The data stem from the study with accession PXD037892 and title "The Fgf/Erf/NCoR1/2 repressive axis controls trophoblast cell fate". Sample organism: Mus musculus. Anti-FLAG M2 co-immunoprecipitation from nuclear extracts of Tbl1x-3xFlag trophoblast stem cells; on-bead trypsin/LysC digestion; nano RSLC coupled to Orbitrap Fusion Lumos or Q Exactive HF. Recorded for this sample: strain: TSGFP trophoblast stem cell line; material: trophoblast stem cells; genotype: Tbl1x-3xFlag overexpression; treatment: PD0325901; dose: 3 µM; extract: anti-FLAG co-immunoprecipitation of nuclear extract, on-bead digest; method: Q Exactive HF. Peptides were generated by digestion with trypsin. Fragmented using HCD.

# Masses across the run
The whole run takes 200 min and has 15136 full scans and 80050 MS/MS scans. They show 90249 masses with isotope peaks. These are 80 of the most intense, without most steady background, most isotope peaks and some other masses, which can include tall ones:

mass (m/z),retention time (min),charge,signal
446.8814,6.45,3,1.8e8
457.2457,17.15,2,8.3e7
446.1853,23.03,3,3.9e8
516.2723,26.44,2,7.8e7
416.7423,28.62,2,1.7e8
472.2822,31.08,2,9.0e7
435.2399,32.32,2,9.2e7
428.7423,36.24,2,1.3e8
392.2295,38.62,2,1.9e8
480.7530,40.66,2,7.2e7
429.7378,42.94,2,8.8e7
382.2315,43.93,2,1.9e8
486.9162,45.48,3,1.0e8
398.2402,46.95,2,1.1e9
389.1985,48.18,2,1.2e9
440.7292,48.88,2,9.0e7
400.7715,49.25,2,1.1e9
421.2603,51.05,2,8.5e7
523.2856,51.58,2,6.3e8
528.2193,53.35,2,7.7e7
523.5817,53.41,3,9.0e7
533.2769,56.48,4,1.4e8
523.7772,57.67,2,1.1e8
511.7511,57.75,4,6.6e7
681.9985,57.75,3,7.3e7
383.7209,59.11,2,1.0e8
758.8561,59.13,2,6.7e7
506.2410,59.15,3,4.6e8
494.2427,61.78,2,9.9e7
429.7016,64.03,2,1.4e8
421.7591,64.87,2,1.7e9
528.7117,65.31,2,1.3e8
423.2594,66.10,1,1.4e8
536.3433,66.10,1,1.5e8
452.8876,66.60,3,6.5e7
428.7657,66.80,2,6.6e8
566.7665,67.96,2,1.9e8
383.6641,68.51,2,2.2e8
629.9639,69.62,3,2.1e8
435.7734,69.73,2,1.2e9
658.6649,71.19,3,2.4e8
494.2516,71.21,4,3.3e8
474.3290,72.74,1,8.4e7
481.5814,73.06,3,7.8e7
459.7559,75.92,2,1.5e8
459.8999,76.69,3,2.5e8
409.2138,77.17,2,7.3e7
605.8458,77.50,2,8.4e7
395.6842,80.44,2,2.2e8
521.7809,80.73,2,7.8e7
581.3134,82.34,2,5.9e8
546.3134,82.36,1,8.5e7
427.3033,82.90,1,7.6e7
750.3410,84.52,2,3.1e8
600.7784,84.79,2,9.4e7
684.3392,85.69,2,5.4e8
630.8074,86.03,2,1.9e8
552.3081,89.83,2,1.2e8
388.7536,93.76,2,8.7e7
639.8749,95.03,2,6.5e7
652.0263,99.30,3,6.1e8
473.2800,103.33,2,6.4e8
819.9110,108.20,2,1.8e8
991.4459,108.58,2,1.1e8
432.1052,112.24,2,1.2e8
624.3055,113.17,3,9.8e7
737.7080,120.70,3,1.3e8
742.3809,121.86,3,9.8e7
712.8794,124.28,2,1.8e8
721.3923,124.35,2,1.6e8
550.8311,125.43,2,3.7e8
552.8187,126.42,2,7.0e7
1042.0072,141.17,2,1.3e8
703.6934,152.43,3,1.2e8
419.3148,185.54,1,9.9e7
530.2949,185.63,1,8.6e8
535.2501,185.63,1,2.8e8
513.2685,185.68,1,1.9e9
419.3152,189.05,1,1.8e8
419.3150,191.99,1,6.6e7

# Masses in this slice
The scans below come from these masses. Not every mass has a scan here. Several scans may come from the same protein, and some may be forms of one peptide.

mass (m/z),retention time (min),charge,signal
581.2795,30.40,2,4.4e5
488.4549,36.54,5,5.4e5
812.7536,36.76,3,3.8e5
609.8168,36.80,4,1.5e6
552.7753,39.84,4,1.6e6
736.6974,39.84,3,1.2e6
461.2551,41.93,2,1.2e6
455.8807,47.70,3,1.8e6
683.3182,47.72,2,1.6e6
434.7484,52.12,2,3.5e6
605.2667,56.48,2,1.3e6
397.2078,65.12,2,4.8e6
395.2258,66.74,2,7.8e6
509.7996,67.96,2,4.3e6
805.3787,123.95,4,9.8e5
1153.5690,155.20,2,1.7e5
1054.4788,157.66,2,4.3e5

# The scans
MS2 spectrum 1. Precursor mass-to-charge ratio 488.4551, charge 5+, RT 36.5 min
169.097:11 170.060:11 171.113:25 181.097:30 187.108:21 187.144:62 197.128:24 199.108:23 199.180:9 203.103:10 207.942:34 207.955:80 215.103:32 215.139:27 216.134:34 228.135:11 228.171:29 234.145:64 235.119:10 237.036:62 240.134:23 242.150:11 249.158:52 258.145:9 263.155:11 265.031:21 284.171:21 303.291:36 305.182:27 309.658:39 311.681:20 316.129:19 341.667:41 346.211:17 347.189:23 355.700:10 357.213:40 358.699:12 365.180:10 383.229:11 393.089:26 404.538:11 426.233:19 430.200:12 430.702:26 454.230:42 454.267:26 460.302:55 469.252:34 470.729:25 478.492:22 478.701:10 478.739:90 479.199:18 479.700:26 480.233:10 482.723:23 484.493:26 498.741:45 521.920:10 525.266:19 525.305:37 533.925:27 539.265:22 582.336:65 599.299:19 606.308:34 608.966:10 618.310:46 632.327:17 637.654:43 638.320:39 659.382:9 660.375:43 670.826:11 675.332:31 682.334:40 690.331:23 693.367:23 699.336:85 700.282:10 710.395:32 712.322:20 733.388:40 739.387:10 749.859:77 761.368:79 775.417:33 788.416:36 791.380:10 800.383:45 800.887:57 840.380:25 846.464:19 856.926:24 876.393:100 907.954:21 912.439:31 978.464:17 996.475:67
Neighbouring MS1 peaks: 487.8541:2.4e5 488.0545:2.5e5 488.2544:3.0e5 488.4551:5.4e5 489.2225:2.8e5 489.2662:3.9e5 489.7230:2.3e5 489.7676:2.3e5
Top hit: VKEPAPTLTTGESKPHSGPGTESK at M+3
Conf.: very strong
Not ruled out: n/a
Marked peaks: 699.34 y14^2+, 749.86 y15^2+, 996.48 y10, 234.15 y2, 800.89 y16^2+ 13C, 618.31 y6, 800.38 y16^2+, 498.74 y10^2+, 637.65 y19^3+, 357.21 b3, 309.66 y6^2+, 525.31 b5, 216.13 y2-H2O, 606.31 y12^2+, 675.33 y7, 228.17 b2, 533.93 y16^3+, 454.27 b4, 856.93 y17^2+, 690.33 y14-H2O^2+, 311.68 b6^2+, 426.23 internal KEPA, 978.46 y10-H2O, 383.23 internal APTL, 670.83 y13^2+, 404.54 y12^3+, 263.16 b5^2+, 791.38 y16-H2O^2+

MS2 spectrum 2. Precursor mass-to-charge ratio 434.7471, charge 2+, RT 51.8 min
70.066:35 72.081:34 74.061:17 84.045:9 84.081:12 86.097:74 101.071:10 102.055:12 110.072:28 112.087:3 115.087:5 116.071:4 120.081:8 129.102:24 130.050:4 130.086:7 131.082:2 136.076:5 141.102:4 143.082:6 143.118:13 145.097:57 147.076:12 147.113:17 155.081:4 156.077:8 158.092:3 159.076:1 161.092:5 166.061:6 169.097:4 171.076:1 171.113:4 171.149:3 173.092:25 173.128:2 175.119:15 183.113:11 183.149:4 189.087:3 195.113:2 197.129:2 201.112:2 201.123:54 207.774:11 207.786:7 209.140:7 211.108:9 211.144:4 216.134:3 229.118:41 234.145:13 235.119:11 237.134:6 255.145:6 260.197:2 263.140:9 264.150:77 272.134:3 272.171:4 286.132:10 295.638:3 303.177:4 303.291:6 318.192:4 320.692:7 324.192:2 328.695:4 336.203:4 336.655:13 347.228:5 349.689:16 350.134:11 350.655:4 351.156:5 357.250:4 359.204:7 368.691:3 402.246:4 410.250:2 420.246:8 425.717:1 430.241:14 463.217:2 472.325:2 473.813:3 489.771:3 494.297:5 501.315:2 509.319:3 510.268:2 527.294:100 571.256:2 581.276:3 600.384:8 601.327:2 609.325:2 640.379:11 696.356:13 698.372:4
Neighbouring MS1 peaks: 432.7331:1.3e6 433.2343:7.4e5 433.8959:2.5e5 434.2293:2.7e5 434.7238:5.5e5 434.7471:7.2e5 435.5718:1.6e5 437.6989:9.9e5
Top hit: EVLPASPR
Conf.: very strong
Not ruled out: n/a
Marked peaks: 527.29 y5, 264.15 y5^2+, 86.10 immonium L/I, 201.12 a2, 229.12 b2, 70.07 immonium P, 72.08 immonium V, 175.12 y1, 430.24 y4, 102.06 a1, 640.38 y6, 211.11 b2-H2O, 84.05 immonium E-H2O, 359.20 y3, 320.69 y6^2+, 255.15 y2-NH3, 183.15 internal LP-CO, 169.10 internal PA, 141.10 internal PA-CO, 272.17 y2, 211.14 internal LP, 158.09 y1-NH3, 112.09 immonium R-NH3, 510.27 y5-NH3, 324.19 b3-H2O, 131.08 internal AS-CO, 159.08 internal AS
Probable co-eluting peptide: TASDFISK (2+), giving 147.11 y1, 173.09 b2, 234.15 y2, 347.23 y3, 494.30 y4, 609.33 y5, 696.36 y6

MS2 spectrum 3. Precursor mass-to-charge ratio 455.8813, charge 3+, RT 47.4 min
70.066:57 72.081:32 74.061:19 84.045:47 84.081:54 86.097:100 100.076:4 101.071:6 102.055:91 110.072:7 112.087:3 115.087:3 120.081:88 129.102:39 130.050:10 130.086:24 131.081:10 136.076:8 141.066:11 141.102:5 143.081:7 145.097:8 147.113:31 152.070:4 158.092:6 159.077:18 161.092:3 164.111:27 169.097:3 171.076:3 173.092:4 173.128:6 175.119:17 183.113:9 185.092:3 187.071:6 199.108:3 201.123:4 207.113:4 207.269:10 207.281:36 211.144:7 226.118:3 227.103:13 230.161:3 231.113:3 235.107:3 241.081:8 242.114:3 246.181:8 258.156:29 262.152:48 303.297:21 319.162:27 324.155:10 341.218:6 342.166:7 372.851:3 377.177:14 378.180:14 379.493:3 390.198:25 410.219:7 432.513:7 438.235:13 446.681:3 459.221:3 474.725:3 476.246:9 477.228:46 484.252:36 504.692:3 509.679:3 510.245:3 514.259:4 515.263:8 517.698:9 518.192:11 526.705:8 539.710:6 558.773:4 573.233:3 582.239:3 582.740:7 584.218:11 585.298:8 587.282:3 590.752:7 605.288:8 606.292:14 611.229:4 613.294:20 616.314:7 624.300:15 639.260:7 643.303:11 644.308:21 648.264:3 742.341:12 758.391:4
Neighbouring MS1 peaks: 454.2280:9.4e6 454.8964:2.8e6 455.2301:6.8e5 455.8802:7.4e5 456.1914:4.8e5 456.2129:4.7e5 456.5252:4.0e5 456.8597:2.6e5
Top hit: RTPEEEFSAGDK
Conf.: very strong
Not ruled out: n/a
Marked peaks: 102.06 immonium E, 120.08 immonium F, 70.07 immonium P, 84.08 immonium K-NH3, 84.05 immonium E-H2O, 477.23 y5, 129.10 y1-H2O, 484.25 b4, 147.11 y1, 258.16 b2, 319.16 y3, 390.20 y4, 130.09 y1-NH3, 613.29 b5, 74.06 y1^2+, 624.30 y6, 377.18 y7^2+, 606.29 y6-H2O, 742.34 b6, 585.30 a5, 230.16 a2, 112.09 immonium R-NH3, 459.22 y5-H2O

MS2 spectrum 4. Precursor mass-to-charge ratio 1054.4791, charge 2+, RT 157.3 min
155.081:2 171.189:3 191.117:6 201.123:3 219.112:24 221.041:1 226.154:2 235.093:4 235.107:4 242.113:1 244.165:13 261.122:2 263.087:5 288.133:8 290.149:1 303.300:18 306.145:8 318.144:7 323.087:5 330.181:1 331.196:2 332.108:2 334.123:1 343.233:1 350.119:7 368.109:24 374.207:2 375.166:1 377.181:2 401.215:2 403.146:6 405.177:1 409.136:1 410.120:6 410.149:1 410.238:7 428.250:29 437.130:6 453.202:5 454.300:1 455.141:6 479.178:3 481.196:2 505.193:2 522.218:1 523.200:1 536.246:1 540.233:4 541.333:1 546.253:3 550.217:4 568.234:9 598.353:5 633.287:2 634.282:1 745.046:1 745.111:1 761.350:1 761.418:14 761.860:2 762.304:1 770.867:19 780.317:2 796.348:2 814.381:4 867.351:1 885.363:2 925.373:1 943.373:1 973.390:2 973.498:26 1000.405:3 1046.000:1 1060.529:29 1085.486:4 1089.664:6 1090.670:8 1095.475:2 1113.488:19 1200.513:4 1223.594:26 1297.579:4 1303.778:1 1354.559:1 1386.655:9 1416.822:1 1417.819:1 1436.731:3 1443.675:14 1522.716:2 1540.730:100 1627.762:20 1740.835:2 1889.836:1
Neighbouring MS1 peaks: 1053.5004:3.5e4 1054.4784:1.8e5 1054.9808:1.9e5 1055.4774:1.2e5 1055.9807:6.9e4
Top hit: FAC(mmts)LSPGYYSPDYGIPSPK
Conf.: very strong
Not ruled out: n/a
Marked peaks: 1540.73 y14, 428.25 y4, 1060.53 y10, 1223.59 y11, 973.50 y9, 219.11 b2, 368.11 b3, 1627.76 y15, 770.87 y14^2+, 1443.68 y13, 761.42 y7, 244.17 y2, 1386.66 y12, 410.24 y4-H2O, 318.14 internal PGY, 350.12 internal C(mmts)LS, 191.12 a2, 598.35 y6, 263.09 internal C(mmts)L, 235.09 internal C(mmts)L-CO, 550.22 b5-H2O, 814.38 y15^2+, 546.25 internal PDYGI, 201.12 internal LS, 226.15 y2-H2O, 155.08 internal PG, 331.20 y3, 1522.72 y14-H2O, 761.86 y14-H2O^2+, 1740.84 y16, 481.20 b4, 885.36 b8, 332.11 internal C(mmts)LS-H2O, 867.35 b8-H2O, 334.12 internal AC(mmts)L, 221.04 internal AC(mmts), 541.33 y5, 242.11 internal SPG, 405.18 internal SPGY, 1889.84 y17

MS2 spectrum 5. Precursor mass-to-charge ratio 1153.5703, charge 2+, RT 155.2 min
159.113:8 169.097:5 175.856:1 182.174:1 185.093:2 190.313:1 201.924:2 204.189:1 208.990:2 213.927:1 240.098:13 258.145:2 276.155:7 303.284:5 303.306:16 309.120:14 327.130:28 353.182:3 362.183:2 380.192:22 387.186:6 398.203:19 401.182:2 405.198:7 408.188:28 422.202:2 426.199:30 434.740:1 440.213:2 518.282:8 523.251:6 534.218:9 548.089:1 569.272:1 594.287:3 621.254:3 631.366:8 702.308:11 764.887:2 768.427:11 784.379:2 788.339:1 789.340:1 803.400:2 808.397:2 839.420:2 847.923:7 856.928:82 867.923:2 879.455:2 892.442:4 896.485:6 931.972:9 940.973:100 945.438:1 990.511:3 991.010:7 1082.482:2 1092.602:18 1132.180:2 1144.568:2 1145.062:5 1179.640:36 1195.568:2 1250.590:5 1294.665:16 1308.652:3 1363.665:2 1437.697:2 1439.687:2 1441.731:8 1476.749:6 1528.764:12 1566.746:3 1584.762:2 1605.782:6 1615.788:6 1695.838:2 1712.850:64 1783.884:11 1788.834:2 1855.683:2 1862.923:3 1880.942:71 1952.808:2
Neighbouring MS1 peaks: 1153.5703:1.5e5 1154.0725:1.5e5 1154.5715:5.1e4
Top hit: (pyro)-QQSVPAPSSFDSPVQHLLEEK
Conf.: very strong
Not ruled out: n/a
Marked peaks: 940.97 y17^2+, 856.93 y15^2+, 1880.94 y17, 1712.85 y15, 1179.64 y10, 426.20 b4, 408.19 b4-H2O, 327.13 b3, 398.20 a4, 1092.60 y9, 1294.67 y11, 309.12 b3-H2O, 240.10 b2, 1528.76 y13, 768.43 y6, 1783.88 y16, 931.97 y17-H2O^2+, 534.22 internal PSSFD, 631.37 y5, 518.28 y4, 1441.73 y12, 276.16 y2, 405.20 y3, 847.92 y15-H2O^2+, 523.25 b5, 387.19 y3-H2O, 1615.79 y14, 896.49 y7, 1145.06 p-NH3^2+, 169.10 internal PA, 892.44 y16^2+, 1862.92 y17-H2O, 621.25 internal PSSFDS, 594.29 b6, 353.18 internal PAPS, 990.51 y18^2+, 764.89 y13^2+, 258.15 y2-H2O, 1144.57 p-H2O^2+, 808.40 y14^2+, 440.21 internal PAPSS, 879.46 y7-NH3, 185.09 internal PS

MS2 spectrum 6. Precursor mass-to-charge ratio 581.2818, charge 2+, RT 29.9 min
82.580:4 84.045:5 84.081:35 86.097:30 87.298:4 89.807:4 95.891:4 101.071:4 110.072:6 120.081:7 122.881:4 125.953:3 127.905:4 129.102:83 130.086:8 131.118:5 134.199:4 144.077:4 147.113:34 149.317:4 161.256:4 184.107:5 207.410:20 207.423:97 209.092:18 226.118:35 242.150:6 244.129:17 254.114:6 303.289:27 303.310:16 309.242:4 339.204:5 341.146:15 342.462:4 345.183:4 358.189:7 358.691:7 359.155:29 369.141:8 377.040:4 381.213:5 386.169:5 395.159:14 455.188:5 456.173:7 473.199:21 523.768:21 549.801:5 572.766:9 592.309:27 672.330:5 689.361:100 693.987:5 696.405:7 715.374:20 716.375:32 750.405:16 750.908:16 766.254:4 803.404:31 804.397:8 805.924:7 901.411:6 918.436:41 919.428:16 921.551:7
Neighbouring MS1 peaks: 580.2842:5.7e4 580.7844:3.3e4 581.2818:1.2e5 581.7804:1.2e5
Top hit: DKDNPPNSFK
Conf.: very strong
Not ruled out: n/a
Marked peaks: 689.36 y6, 129.10 y1-H2O, 918.44 y8, 84.08 immonium K-NH3, 226.12 b2-H2O, 147.11 y1, 803.40 y7, 359.16 b3, 592.31 y5, 473.20 b4, 523.77 y9^2+, 244.13 b2, 341.15 b3-H2O, 572.77 p-NH3^2+, 130.09 y1-NH3, 120.08 immonium F, 456.17 b4-NH3, 901.41 y8-NH3, 381.21 y3, 455.19 b4-H2O, 672.33 y6-NH3, 345.18 y6^2+

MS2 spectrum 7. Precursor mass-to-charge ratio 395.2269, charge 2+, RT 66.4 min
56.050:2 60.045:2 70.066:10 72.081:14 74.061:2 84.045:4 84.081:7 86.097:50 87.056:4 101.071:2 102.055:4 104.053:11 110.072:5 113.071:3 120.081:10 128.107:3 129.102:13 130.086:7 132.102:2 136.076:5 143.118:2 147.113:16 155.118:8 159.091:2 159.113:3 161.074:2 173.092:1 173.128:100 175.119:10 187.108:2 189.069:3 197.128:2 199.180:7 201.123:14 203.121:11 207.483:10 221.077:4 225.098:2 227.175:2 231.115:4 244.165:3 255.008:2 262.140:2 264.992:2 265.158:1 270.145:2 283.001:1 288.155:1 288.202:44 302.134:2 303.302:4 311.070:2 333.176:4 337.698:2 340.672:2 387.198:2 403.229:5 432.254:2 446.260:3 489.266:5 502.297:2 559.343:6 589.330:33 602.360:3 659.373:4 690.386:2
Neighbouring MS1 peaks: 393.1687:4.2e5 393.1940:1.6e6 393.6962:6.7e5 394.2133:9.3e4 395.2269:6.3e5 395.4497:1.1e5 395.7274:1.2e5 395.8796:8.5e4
Top hit: SISVDIR
Conf.: strong
Not ruled out: n/a
Marked peaks: 173.13 a2, 86.10 immonium L/I, 288.20 y2, 589.33 y5, 72.08 immonium V, 201.12 b2, 175.12 y1, 403.23 y3, 159.11 internal SV-CO, 187.11 internal SV, 502.30 y4, 60.05 a1, 302.13 internal SVD, 270.15 b3-H2O, 288.16 b3

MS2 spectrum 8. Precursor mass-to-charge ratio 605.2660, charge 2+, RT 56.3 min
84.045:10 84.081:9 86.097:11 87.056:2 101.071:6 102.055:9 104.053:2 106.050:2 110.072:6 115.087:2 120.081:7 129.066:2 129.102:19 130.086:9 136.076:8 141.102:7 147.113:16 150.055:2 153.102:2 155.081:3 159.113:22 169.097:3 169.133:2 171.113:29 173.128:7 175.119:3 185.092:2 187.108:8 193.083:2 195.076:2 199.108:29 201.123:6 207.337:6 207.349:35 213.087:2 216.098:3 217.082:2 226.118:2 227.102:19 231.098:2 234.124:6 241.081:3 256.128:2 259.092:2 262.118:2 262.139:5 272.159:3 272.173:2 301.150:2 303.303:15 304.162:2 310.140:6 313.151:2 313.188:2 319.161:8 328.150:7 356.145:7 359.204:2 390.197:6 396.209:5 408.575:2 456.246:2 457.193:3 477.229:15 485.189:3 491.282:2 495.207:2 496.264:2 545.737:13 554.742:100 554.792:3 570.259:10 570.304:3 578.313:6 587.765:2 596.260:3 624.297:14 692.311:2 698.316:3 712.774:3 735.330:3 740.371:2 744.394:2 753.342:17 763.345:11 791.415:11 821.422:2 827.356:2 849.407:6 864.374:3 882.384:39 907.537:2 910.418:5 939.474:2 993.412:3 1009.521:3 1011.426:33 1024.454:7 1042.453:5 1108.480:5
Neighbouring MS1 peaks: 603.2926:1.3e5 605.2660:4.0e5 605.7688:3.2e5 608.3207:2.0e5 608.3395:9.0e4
Relative to scan 3, the neutral mass is about 156.10 Da lighter. The peaks in common include scan 3's y1, y3, y4, y5 and y6. Moved by the same mass: that scan's b4 to 328.15 (b3 here), b5 to 457.19 (b4 here).
Top hit: TPEEEFSAGDK
Conf.: very strong
Not ruled out: n/a
Marked peaks: 554.74 y10^2+, 882.38 y8, 1011.43 y9, 199.11 b2, 171.11 a2, 129.10 y1-H2O, 227.10 internal PE, 753.34 y7, 147.11 y1, 477.23 y5, 624.30 y6, 545.74 y10-H2O^2+, 84.05 immonium E-H2O, 84.08 immonium K-NH3, 130.09 y1-NH3, 102.06 immonium E, 319.16 y3, 356.15 internal PEE, 328.15 b3, 120.08 immonium F, 101.07 internal AG-CO, 390.20 y4, 310.14 b3-H2O, 1108.48 y10, 262.14 y2, 596.26 p-H2O^2+, 993.41 y9-H2O, 241.08 internal EE-H2O, 864.37 y8-H2O, 457.19 b4, 216.10 internal SAG, 485.19 internal PEEE, 735.33 y7-H2O, 231.10 internal EE-CO, 259.09 internal EE, 301.15 y3-H2O, 129.07 internal AG

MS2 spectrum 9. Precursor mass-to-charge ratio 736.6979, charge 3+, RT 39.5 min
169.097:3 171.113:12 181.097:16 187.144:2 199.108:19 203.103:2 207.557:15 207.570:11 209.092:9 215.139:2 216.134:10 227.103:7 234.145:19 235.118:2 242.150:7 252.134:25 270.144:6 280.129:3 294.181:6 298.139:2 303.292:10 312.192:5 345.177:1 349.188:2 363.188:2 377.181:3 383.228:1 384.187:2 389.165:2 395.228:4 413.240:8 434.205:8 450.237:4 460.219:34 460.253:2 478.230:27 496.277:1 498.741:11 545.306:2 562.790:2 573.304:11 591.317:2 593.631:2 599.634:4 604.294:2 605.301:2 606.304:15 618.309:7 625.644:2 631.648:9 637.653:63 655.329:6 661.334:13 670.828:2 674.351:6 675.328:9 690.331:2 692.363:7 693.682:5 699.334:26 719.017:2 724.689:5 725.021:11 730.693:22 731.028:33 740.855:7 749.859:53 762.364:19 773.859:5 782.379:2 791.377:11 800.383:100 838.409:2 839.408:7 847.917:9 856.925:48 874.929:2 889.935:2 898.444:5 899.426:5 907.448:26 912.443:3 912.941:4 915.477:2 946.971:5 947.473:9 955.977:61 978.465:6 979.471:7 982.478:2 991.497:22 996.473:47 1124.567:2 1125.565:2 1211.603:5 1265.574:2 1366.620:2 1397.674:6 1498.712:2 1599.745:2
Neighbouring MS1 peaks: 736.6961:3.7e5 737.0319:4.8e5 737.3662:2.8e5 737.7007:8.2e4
Top hit: EPAPTLTTGESKPHSGPGTESK
Conf.: very strong
Not ruled out: n/a
Marked peaks: 800.38 y16^2+, 637.65 y19^3+, 955.98 y19^2+, 749.86 y15^2+, 856.93 y17^2+, 996.47 y10, 731.03 p-NH3^3+, 478.23 b5-H2O, 699.33 y14^2+, 907.45 y18^2+, 730.69 p-H2O^3+, 991.50 y20^2+, 234.15 y2, 762.36 y8, 199.11 a2, 606.30 y12^2+, 661.33 y20^3+, 791.38 y16-H2O^2+, 498.74 y10^2+, 216.13 y2-H2O, 847.92 y17-H2O^2+, 947.47 y19-H2O^2+ 13C, 675.33 y7, 209.09 b2-H2O, 413.24 internal PTLT, 692.36 b7-H2O, 618.31 y6, 740.86 y15-H2O^2+, 227.10 b2, 979.47 b10-H2O, 270.14 a3, 294.18 internal PTL-H2O, 978.47 y10-H2O, 655.33 b13^2+, 1397.67 y14, 899.43 y9, 898.44 y18-H2O^2+, 693.68 y21^3+, 312.19 internal PTL, 1211.60 y12, 946.97 y19-H2O^2+, 280.13 b3-H2O, 169.10 internal PA, 377.18 b4-H2O, 363.19 y3, 670.83 y13^2+, 298.14 b3, 215.14 internal TL, 591.32 b6-H2O, 690.33 y14-H2O^2+, 1125.57 y11 13C, 562.79 y11^2+, 1124.57 y11, 1599.75 y16, 187.14 internal TL-CO, 389.17 internal TTGE, 235.12 internal PH, 1498.71 y15, 203.10 internal TT, 345.18 y3-H2O, 383.23 internal APTL

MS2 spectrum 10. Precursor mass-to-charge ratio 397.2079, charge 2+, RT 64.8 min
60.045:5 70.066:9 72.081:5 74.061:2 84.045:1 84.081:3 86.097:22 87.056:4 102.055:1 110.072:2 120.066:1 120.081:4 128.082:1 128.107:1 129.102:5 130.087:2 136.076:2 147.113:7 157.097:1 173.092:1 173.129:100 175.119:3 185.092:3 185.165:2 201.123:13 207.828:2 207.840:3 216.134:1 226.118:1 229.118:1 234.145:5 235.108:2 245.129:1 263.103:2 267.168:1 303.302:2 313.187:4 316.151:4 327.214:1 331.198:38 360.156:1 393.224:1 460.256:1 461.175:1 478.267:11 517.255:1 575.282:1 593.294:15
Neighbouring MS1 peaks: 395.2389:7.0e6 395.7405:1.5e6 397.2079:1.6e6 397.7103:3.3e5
Top hit: SLDFPSK
Conf.: very strong
Not ruled out: n/a
Marked peaks: 173.13 a2, 331.20 y3, 86.10 immonium L/I, 593.29 y5, 201.12 b2, 478.27 y4, 70.07 immonium P, 147.11 y1, 234.15 y2, 129.10 y1-H2O, 60.05 a1, 120.08 immonium F, 316.15 b3, 313.19 y3-H2O, 84.08 immonium K-NH3, 185.09 internal PS, 130.09 y1-NH3, 235.11 internal DF-CO, 263.10 internal DF, 229.12 internal LD, 216.13 y2-H2O, 360.16 internal DFP, 157.10 internal PS-CO, 460.26 y4-H2O, 575.28 y5-H2O, 245.13 internal FP

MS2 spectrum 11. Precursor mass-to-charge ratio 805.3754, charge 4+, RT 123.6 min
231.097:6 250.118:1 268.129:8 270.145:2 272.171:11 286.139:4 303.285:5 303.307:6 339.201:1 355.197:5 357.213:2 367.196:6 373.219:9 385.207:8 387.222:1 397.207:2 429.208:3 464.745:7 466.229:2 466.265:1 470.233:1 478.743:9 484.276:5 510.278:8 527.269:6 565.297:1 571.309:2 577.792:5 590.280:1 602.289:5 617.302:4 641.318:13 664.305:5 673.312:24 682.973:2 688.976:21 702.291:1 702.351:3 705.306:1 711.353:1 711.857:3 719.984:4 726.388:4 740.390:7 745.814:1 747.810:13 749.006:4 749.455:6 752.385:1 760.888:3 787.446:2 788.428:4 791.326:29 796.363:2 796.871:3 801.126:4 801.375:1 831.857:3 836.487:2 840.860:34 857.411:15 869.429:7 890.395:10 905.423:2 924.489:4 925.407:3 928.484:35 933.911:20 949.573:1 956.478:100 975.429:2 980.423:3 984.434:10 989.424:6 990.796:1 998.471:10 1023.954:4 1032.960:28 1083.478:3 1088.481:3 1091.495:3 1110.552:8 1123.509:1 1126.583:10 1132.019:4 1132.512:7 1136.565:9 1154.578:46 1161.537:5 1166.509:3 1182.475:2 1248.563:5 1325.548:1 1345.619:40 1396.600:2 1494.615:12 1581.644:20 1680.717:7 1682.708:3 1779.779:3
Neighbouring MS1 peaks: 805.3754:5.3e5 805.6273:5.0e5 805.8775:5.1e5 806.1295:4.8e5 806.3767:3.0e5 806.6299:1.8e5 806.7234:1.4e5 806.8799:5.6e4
Top hit: TEQSRPTGVPTPTSVVSC(mmts)PSYEEVMHTPR
Conf.: very strong
Not ruled out: n/a
Marked peaks: 956.48 b9, 1154.58 b11, 1345.62 y11, 928.48 a9, 840.86 y14^2+, 791.33 y13^2+, 1032.96 y18^2+, 673.31 y11^2+, 688.98 y18^3+, 1581.64 y13, 933.91 y16^2+, 857.41 b8, 641.32 y5, 747.81 y12^2+, 1494.62 y12, 272.17 y2, 984.43 y17^2+, 890.40 y15^2+, 1126.58 a11, 998.47 y8, 478.74 b9^2+, 1136.57 b11-H2O, 373.22 y3, 268.13 internal PTS-H2O, 510.28 y4, 385.21 internal PTSV, 1132.51 y20^2+ 13C, 1680.72 y14, 740.39 y6, 869.43 y7, 527.27 b10^2+, 231.10 b2, 484.28 internal PTSVV, 577.79 b11^2+, 1161.54 y9, 1248.56 y10, 602.29 b5, 664.31 y11-H2O^2+, 355.20 internal PTGV, 1132.02 y20^2+, 1023.95 y18-H2O^2+, 801.13 p-NH3^4+, 286.14 internal PTS, 831.86 y14-H2O^2+, 925.41 y16-NH3^2+, 760.89 b15-H2O^2+, 429.21 b8^2+, 1083.48 y19^2+, 1779.78 y15, 975.43 y17-H2O^2+, 397.21 internal PTPT, 571.31 internal PTSVVS, 801.38 p-NH3^4+ 13C, 711.35 b14-H2O^2+, 387.22 internal TSVV, 470.23 b9-NH3^2+, 705.31 internal PSYEEV

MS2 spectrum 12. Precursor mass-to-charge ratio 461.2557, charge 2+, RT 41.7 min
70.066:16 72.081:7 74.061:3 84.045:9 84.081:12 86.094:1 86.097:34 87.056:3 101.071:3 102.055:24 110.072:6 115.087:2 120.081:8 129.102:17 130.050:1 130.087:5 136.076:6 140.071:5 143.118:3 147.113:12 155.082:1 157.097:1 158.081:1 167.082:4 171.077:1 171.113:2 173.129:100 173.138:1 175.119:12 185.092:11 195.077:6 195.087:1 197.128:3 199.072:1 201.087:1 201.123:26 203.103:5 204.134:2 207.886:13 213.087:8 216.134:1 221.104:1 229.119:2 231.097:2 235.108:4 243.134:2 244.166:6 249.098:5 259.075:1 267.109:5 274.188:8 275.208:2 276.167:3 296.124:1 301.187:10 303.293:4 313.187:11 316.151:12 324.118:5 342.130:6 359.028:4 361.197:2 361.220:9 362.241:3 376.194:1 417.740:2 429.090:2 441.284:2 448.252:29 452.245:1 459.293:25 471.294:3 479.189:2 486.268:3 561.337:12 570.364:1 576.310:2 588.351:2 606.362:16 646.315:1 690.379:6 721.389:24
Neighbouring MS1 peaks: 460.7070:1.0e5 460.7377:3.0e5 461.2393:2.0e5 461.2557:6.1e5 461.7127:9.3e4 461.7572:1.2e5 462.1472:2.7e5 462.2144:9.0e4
Relative to scan 10, the neutral mass is about 128.10 Da heavier. Shared peaks include scan 10's b2, b3 and y1. Shifted by that mass: that scan's y2 to 362.24 (y3 here), y3 to 459.29 (y4 here), y4 to 606.36 (y5 here), y5 to 721.39 (y6 here).
Top hit: SLDFPSKK
Conf.: very strong
Not ruled out: n/a
Marked peaks: 173.13 a2, 86.10 immonium L/I, 201.12 b2, 459.29 y4, 721.39 y6, 129.10 y1-H2O, 606.36 y5, 70.07 immonium P, 316.15 b3, 84.08 immonium K-NH3, 147.11 y1, 313.19 internal PSK, 185.09 internal PS, 120.08 immonium F, 130.09 y1-NH3, 167.08 internal PS-H2O, 362.24 y3, 275.21 y2, 229.12 internal LD, 417.74 y7^2+, 441.28 y4-H2O, 588.35 y5-H2O, 361.20 y6^2+, 216.13 internal SK, 157.10 internal PS-CO

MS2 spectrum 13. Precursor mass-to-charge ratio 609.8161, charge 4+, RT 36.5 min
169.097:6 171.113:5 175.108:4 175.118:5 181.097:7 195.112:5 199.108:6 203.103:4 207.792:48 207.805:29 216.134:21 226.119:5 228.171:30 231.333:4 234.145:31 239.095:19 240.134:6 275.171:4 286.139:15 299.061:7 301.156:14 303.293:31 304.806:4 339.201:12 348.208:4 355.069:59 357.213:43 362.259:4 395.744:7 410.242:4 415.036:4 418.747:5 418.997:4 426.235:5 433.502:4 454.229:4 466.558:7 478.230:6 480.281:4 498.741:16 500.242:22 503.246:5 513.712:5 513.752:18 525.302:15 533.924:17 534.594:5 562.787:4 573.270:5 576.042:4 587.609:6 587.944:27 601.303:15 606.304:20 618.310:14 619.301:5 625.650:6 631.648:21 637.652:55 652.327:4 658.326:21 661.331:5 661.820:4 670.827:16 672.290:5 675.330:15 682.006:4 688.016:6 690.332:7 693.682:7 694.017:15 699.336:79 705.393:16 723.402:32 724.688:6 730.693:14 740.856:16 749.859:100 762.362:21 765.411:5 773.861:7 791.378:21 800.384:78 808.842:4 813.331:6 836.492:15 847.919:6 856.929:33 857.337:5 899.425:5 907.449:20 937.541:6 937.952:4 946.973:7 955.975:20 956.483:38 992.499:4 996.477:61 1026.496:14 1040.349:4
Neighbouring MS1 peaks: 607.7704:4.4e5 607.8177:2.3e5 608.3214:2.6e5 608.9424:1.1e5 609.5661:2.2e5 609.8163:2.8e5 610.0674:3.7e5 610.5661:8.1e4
Top hit: VKEPAPTLTTGESKPHSGPGTESK at M+1
Conf.: very strong
Not ruled out: n/a
Marked peaks: 749.86 y15^2+, 699.34 y14^2+, 800.38 y16^2+, 996.48 y10, 637.65 y19^3+, 357.21 b3, 956.48 y19^2+ 13C, 856.93 y17^2+, 723.40 b7, 234.15 y2, 228.17 b2, 500.24 y15^3+, 762.36 y8, 216.13 y2-H2O, 791.38 y16-H2O^2+, 606.30 y12^2+, 955.98 y19^2+, 907.45 y18^2+, 533.92 y16^3+, 705.39 b7-H2O, 670.83 y13^2+, 498.74 y10^2+, 740.86 y15-H2O^2+, 525.30 b5, 836.49 b8, 675.33 y7, 694.02 y21^3+ 13C, 618.31 y6, 339.20 b3-H2O, 693.68 y21^3+, 946.97 y19-H2O^2+, 690.33 y14-H2O^2+, 181.10 internal PT-H2O, 466.56 y14^3+, 847.92 y17-H2O^2+, 937.54 b9, 169.10 internal PA, 199.11 internal PT, 171.11 internal PT-CO, 426.24 internal KEPA, 661.33 y20^3+, 899.43 y9, 418.75 b8^2+, 503.25 y5-H2O, 562.79 y11^2+, 661.82 y13-H2O^2+, 203.10 internal TT, 175.11 internal TT-CO, 480.28 internal PAPTL

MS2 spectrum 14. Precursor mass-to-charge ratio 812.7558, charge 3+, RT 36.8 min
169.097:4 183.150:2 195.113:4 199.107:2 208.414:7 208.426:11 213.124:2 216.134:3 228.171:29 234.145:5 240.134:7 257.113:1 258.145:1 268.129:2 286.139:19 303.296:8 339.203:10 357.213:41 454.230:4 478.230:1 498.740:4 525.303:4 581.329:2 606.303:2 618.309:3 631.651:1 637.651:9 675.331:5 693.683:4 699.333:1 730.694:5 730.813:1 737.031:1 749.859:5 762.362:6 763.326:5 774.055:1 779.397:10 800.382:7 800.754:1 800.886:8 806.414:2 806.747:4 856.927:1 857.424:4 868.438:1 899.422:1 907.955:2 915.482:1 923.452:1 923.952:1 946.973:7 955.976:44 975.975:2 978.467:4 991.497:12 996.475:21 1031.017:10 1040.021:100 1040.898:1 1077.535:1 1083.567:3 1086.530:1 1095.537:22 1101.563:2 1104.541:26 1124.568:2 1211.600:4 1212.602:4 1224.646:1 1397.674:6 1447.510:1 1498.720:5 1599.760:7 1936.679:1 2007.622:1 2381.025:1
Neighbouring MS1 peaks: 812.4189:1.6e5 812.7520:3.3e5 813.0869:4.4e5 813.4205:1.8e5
Top hit: VKEPAPTLTTGESKPHSGPGTESK at M+1
Conf.: very strong
Not ruled out: n/a
Marked peaks: 1040.02 y21^2+, 955.98 y19^2+, 357.21 b3, 228.17 b2, 1104.54 y22^2+, 1095.54 y22-H2O^2+, 996.48 y10, 991.50 y20^2+, 1031.02 y21-H2O^2+, 339.20 b3-H2O, 779.40 y23^3+, 800.89 y16^2+ 13C, 946.97 y19-H2O^2+, 800.38 y16^2+, 1599.76 y16, 240.13 internal KE-H2O, 762.36 y8, 1397.67 y14, 234.15 y2, 675.33 y7, 1498.72 y15, 749.86 y15^2+, 693.68 y21^3+, 1212.60 y12 13C, 1211.60 y12, 806.75 p-NH3^3+, 525.30 b5, 857.42 y17^2+ 13C, 498.74 y10^2+, 169.10 internal PA, 978.47 y10-H2O, 618.31 y6, 216.13 y2-H2O, 606.30 y12^2+, 199.11 internal PT, 806.41 p-H2O^3+, 1124.57 y11, 1101.56 b22^2+, 581.33 internal PAPTLT, 1224.65 b12, 856.93 y17^2+, 699.33 y14^2+, 899.42 y9, 258.15 internal KE

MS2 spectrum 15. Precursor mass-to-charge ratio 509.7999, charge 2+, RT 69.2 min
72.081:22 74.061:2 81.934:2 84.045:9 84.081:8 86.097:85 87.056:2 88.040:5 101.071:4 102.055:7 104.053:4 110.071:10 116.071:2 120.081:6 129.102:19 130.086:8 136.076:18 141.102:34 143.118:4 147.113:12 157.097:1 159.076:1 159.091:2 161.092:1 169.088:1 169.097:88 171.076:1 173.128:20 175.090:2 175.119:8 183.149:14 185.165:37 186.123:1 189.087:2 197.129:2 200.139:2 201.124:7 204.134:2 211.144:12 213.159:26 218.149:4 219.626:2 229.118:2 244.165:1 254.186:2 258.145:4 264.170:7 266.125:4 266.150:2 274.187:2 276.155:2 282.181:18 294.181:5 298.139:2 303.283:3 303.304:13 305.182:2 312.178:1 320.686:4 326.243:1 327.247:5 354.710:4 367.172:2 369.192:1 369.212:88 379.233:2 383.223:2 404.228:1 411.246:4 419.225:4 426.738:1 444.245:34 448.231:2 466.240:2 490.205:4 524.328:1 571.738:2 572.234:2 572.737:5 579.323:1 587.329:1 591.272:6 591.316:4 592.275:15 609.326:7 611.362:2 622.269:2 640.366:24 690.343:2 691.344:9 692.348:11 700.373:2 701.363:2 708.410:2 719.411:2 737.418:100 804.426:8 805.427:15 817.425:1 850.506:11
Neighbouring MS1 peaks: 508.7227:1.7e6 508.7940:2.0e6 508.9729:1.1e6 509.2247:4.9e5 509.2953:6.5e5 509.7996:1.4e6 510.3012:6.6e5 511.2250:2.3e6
Top hit: APLPPVPAEK
Conf.: very strong
Not ruled out: n/a
Marked peaks: 737.42 y7, 369.21 y7^2+, 169.10 b2, 86.10 immonium L/I, 141.10 a2, 444.25 y4, 640.37 y6, 72.08 immonium V, 129.10 y1-H2O, 282.18 b3, 183.15 internal PL-CO, 211.14 internal PL, 147.11 y1, 850.51 y8, 84.05 immonium E-H2O, 130.09 y1-NH3, 84.08 immonium K-NH3, 264.17 b3-H2O, 102.06 immonium E, 294.18 internal PPV, 258.15 y2-H2O, 591.32 internal PPVPAE, 320.69 y6^2+, 379.23 b4, 298.14 internal PAE, 719.41 y7-H2O, 197.13 internal PV, 254.19 a3, 276.16 y2

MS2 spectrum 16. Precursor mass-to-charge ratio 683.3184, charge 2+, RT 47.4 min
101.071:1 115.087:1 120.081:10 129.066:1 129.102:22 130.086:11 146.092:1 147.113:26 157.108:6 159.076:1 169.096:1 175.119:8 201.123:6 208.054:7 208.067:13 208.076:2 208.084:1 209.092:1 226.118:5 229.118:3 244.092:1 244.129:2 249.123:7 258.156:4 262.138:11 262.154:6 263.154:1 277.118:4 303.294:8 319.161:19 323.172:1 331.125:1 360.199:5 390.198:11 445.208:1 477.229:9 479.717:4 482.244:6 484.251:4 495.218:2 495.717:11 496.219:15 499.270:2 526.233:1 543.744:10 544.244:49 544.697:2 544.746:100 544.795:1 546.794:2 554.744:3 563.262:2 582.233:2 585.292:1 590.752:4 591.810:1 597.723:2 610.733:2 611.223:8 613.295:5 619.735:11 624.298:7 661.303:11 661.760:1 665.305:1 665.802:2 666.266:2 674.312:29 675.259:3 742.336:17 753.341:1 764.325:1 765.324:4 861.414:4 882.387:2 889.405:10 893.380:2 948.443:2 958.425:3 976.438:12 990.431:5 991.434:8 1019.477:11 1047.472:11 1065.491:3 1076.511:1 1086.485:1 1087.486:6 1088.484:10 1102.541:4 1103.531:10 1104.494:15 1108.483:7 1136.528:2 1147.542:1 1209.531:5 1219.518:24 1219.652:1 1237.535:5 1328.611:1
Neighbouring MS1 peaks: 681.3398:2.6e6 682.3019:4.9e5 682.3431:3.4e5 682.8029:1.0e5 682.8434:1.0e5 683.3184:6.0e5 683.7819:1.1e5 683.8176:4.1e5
The same neutral mass as scan 3, at another charge and at about the same time. The peaks in common include scan 3's b4, b5, b6, y1, y3, y4, y5 and y6.
Top hit: RTPEEEFSAGDK
Conf.: very strong
Not ruled out: n/a
Marked peaks: 544.24 b10-NH3^2+, 674.31 p-H2O^2+, 147.11 y1, 1219.52 b11, 129.10 y1-H2O, 319.16 y3, 742.34 b6, 1104.49 b10, 976.44 b8, 1047.47 b9, 130.09 y1-NH3, 262.14 y2, 390.20 y4, 1019.48 a9, 889.41 b7, 120.08 immonium F, 543.74 b10-H2O^2+, 477.23 y5, 249.12 internal EF-CO, 624.30 y6, 1108.48 y10, 613.30 b5, 1209.53 y11, 479.72 b8-H2O^2+, 258.16 b2, 277.12 internal EF, 484.25 b4, 861.41 a7, 958.43 b8-H2O, 554.74 y10^2+, 948.44 a8, 882.39 y8, 244.13 y2-H2O, 244.09 internal AGD, 159.08 internal SA, 129.07 internal AG, 753.34 y7, 1086.49 b10-H2O, 445.21 b7^2+, 101.07 internal AG-CO, 331.13 internal SAGD

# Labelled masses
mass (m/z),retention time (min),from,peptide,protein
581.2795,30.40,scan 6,DKDNPPNSFK,Ankrd11
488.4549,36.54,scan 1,VKEPAPTLTTGESKPHSGPGTESK at M+3,Ankrd11
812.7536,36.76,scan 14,VKEPAPTLTTGESKPHSGPGTESK at M+1,Ankrd11
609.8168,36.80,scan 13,VKEPAPTLTTGESKPHSGPGTESK at M+1,Ankrd11
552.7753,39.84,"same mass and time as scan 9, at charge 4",EPAPTLTTGESKPHSGPGTESK,Ankrd11
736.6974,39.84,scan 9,EPAPTLTTGESKPHSGPGTESK,Ankrd11
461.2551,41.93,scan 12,SLDFPSKK,Ankrd11
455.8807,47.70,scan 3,RTPEEEFSAGDK,Ankrd11
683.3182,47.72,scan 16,RTPEEEFSAGDK,Ankrd11
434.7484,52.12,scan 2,EVLPASPR,Ankrd11
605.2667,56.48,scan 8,TPEEEFSAGDK,Ankrd11
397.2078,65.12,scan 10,SLDFPSK,Ankrd11
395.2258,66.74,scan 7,SISVDIR,Ankrd11
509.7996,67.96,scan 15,APLPPVPAEK,Ankrd11
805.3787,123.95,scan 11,TEQSRPTGVPTPTSVVSC(mmts)PSYEEVMHTPR,Ankrd11
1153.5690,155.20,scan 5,(pyro)-QQSVPAPSSFDSPVQHLLEEK,Ankrd11
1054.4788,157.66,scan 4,FAC(mmts)LSPGYYSPDYGIPSPK,Ankrd11

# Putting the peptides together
- Scans 1, 2, 3, 4, 5, 6, 7, 8, 9, 10, 11, 12, 13, 14, 15 and 16: 13 peptides of Ankyrin repeat domain-containing protein 11 (Ankrd11, E9Q4F7). These scans cover residues 1496-1505, 1623-1630, 1638-1661, 1671-1707, 1775-1793 and 1797-1846 of its 2643 residues.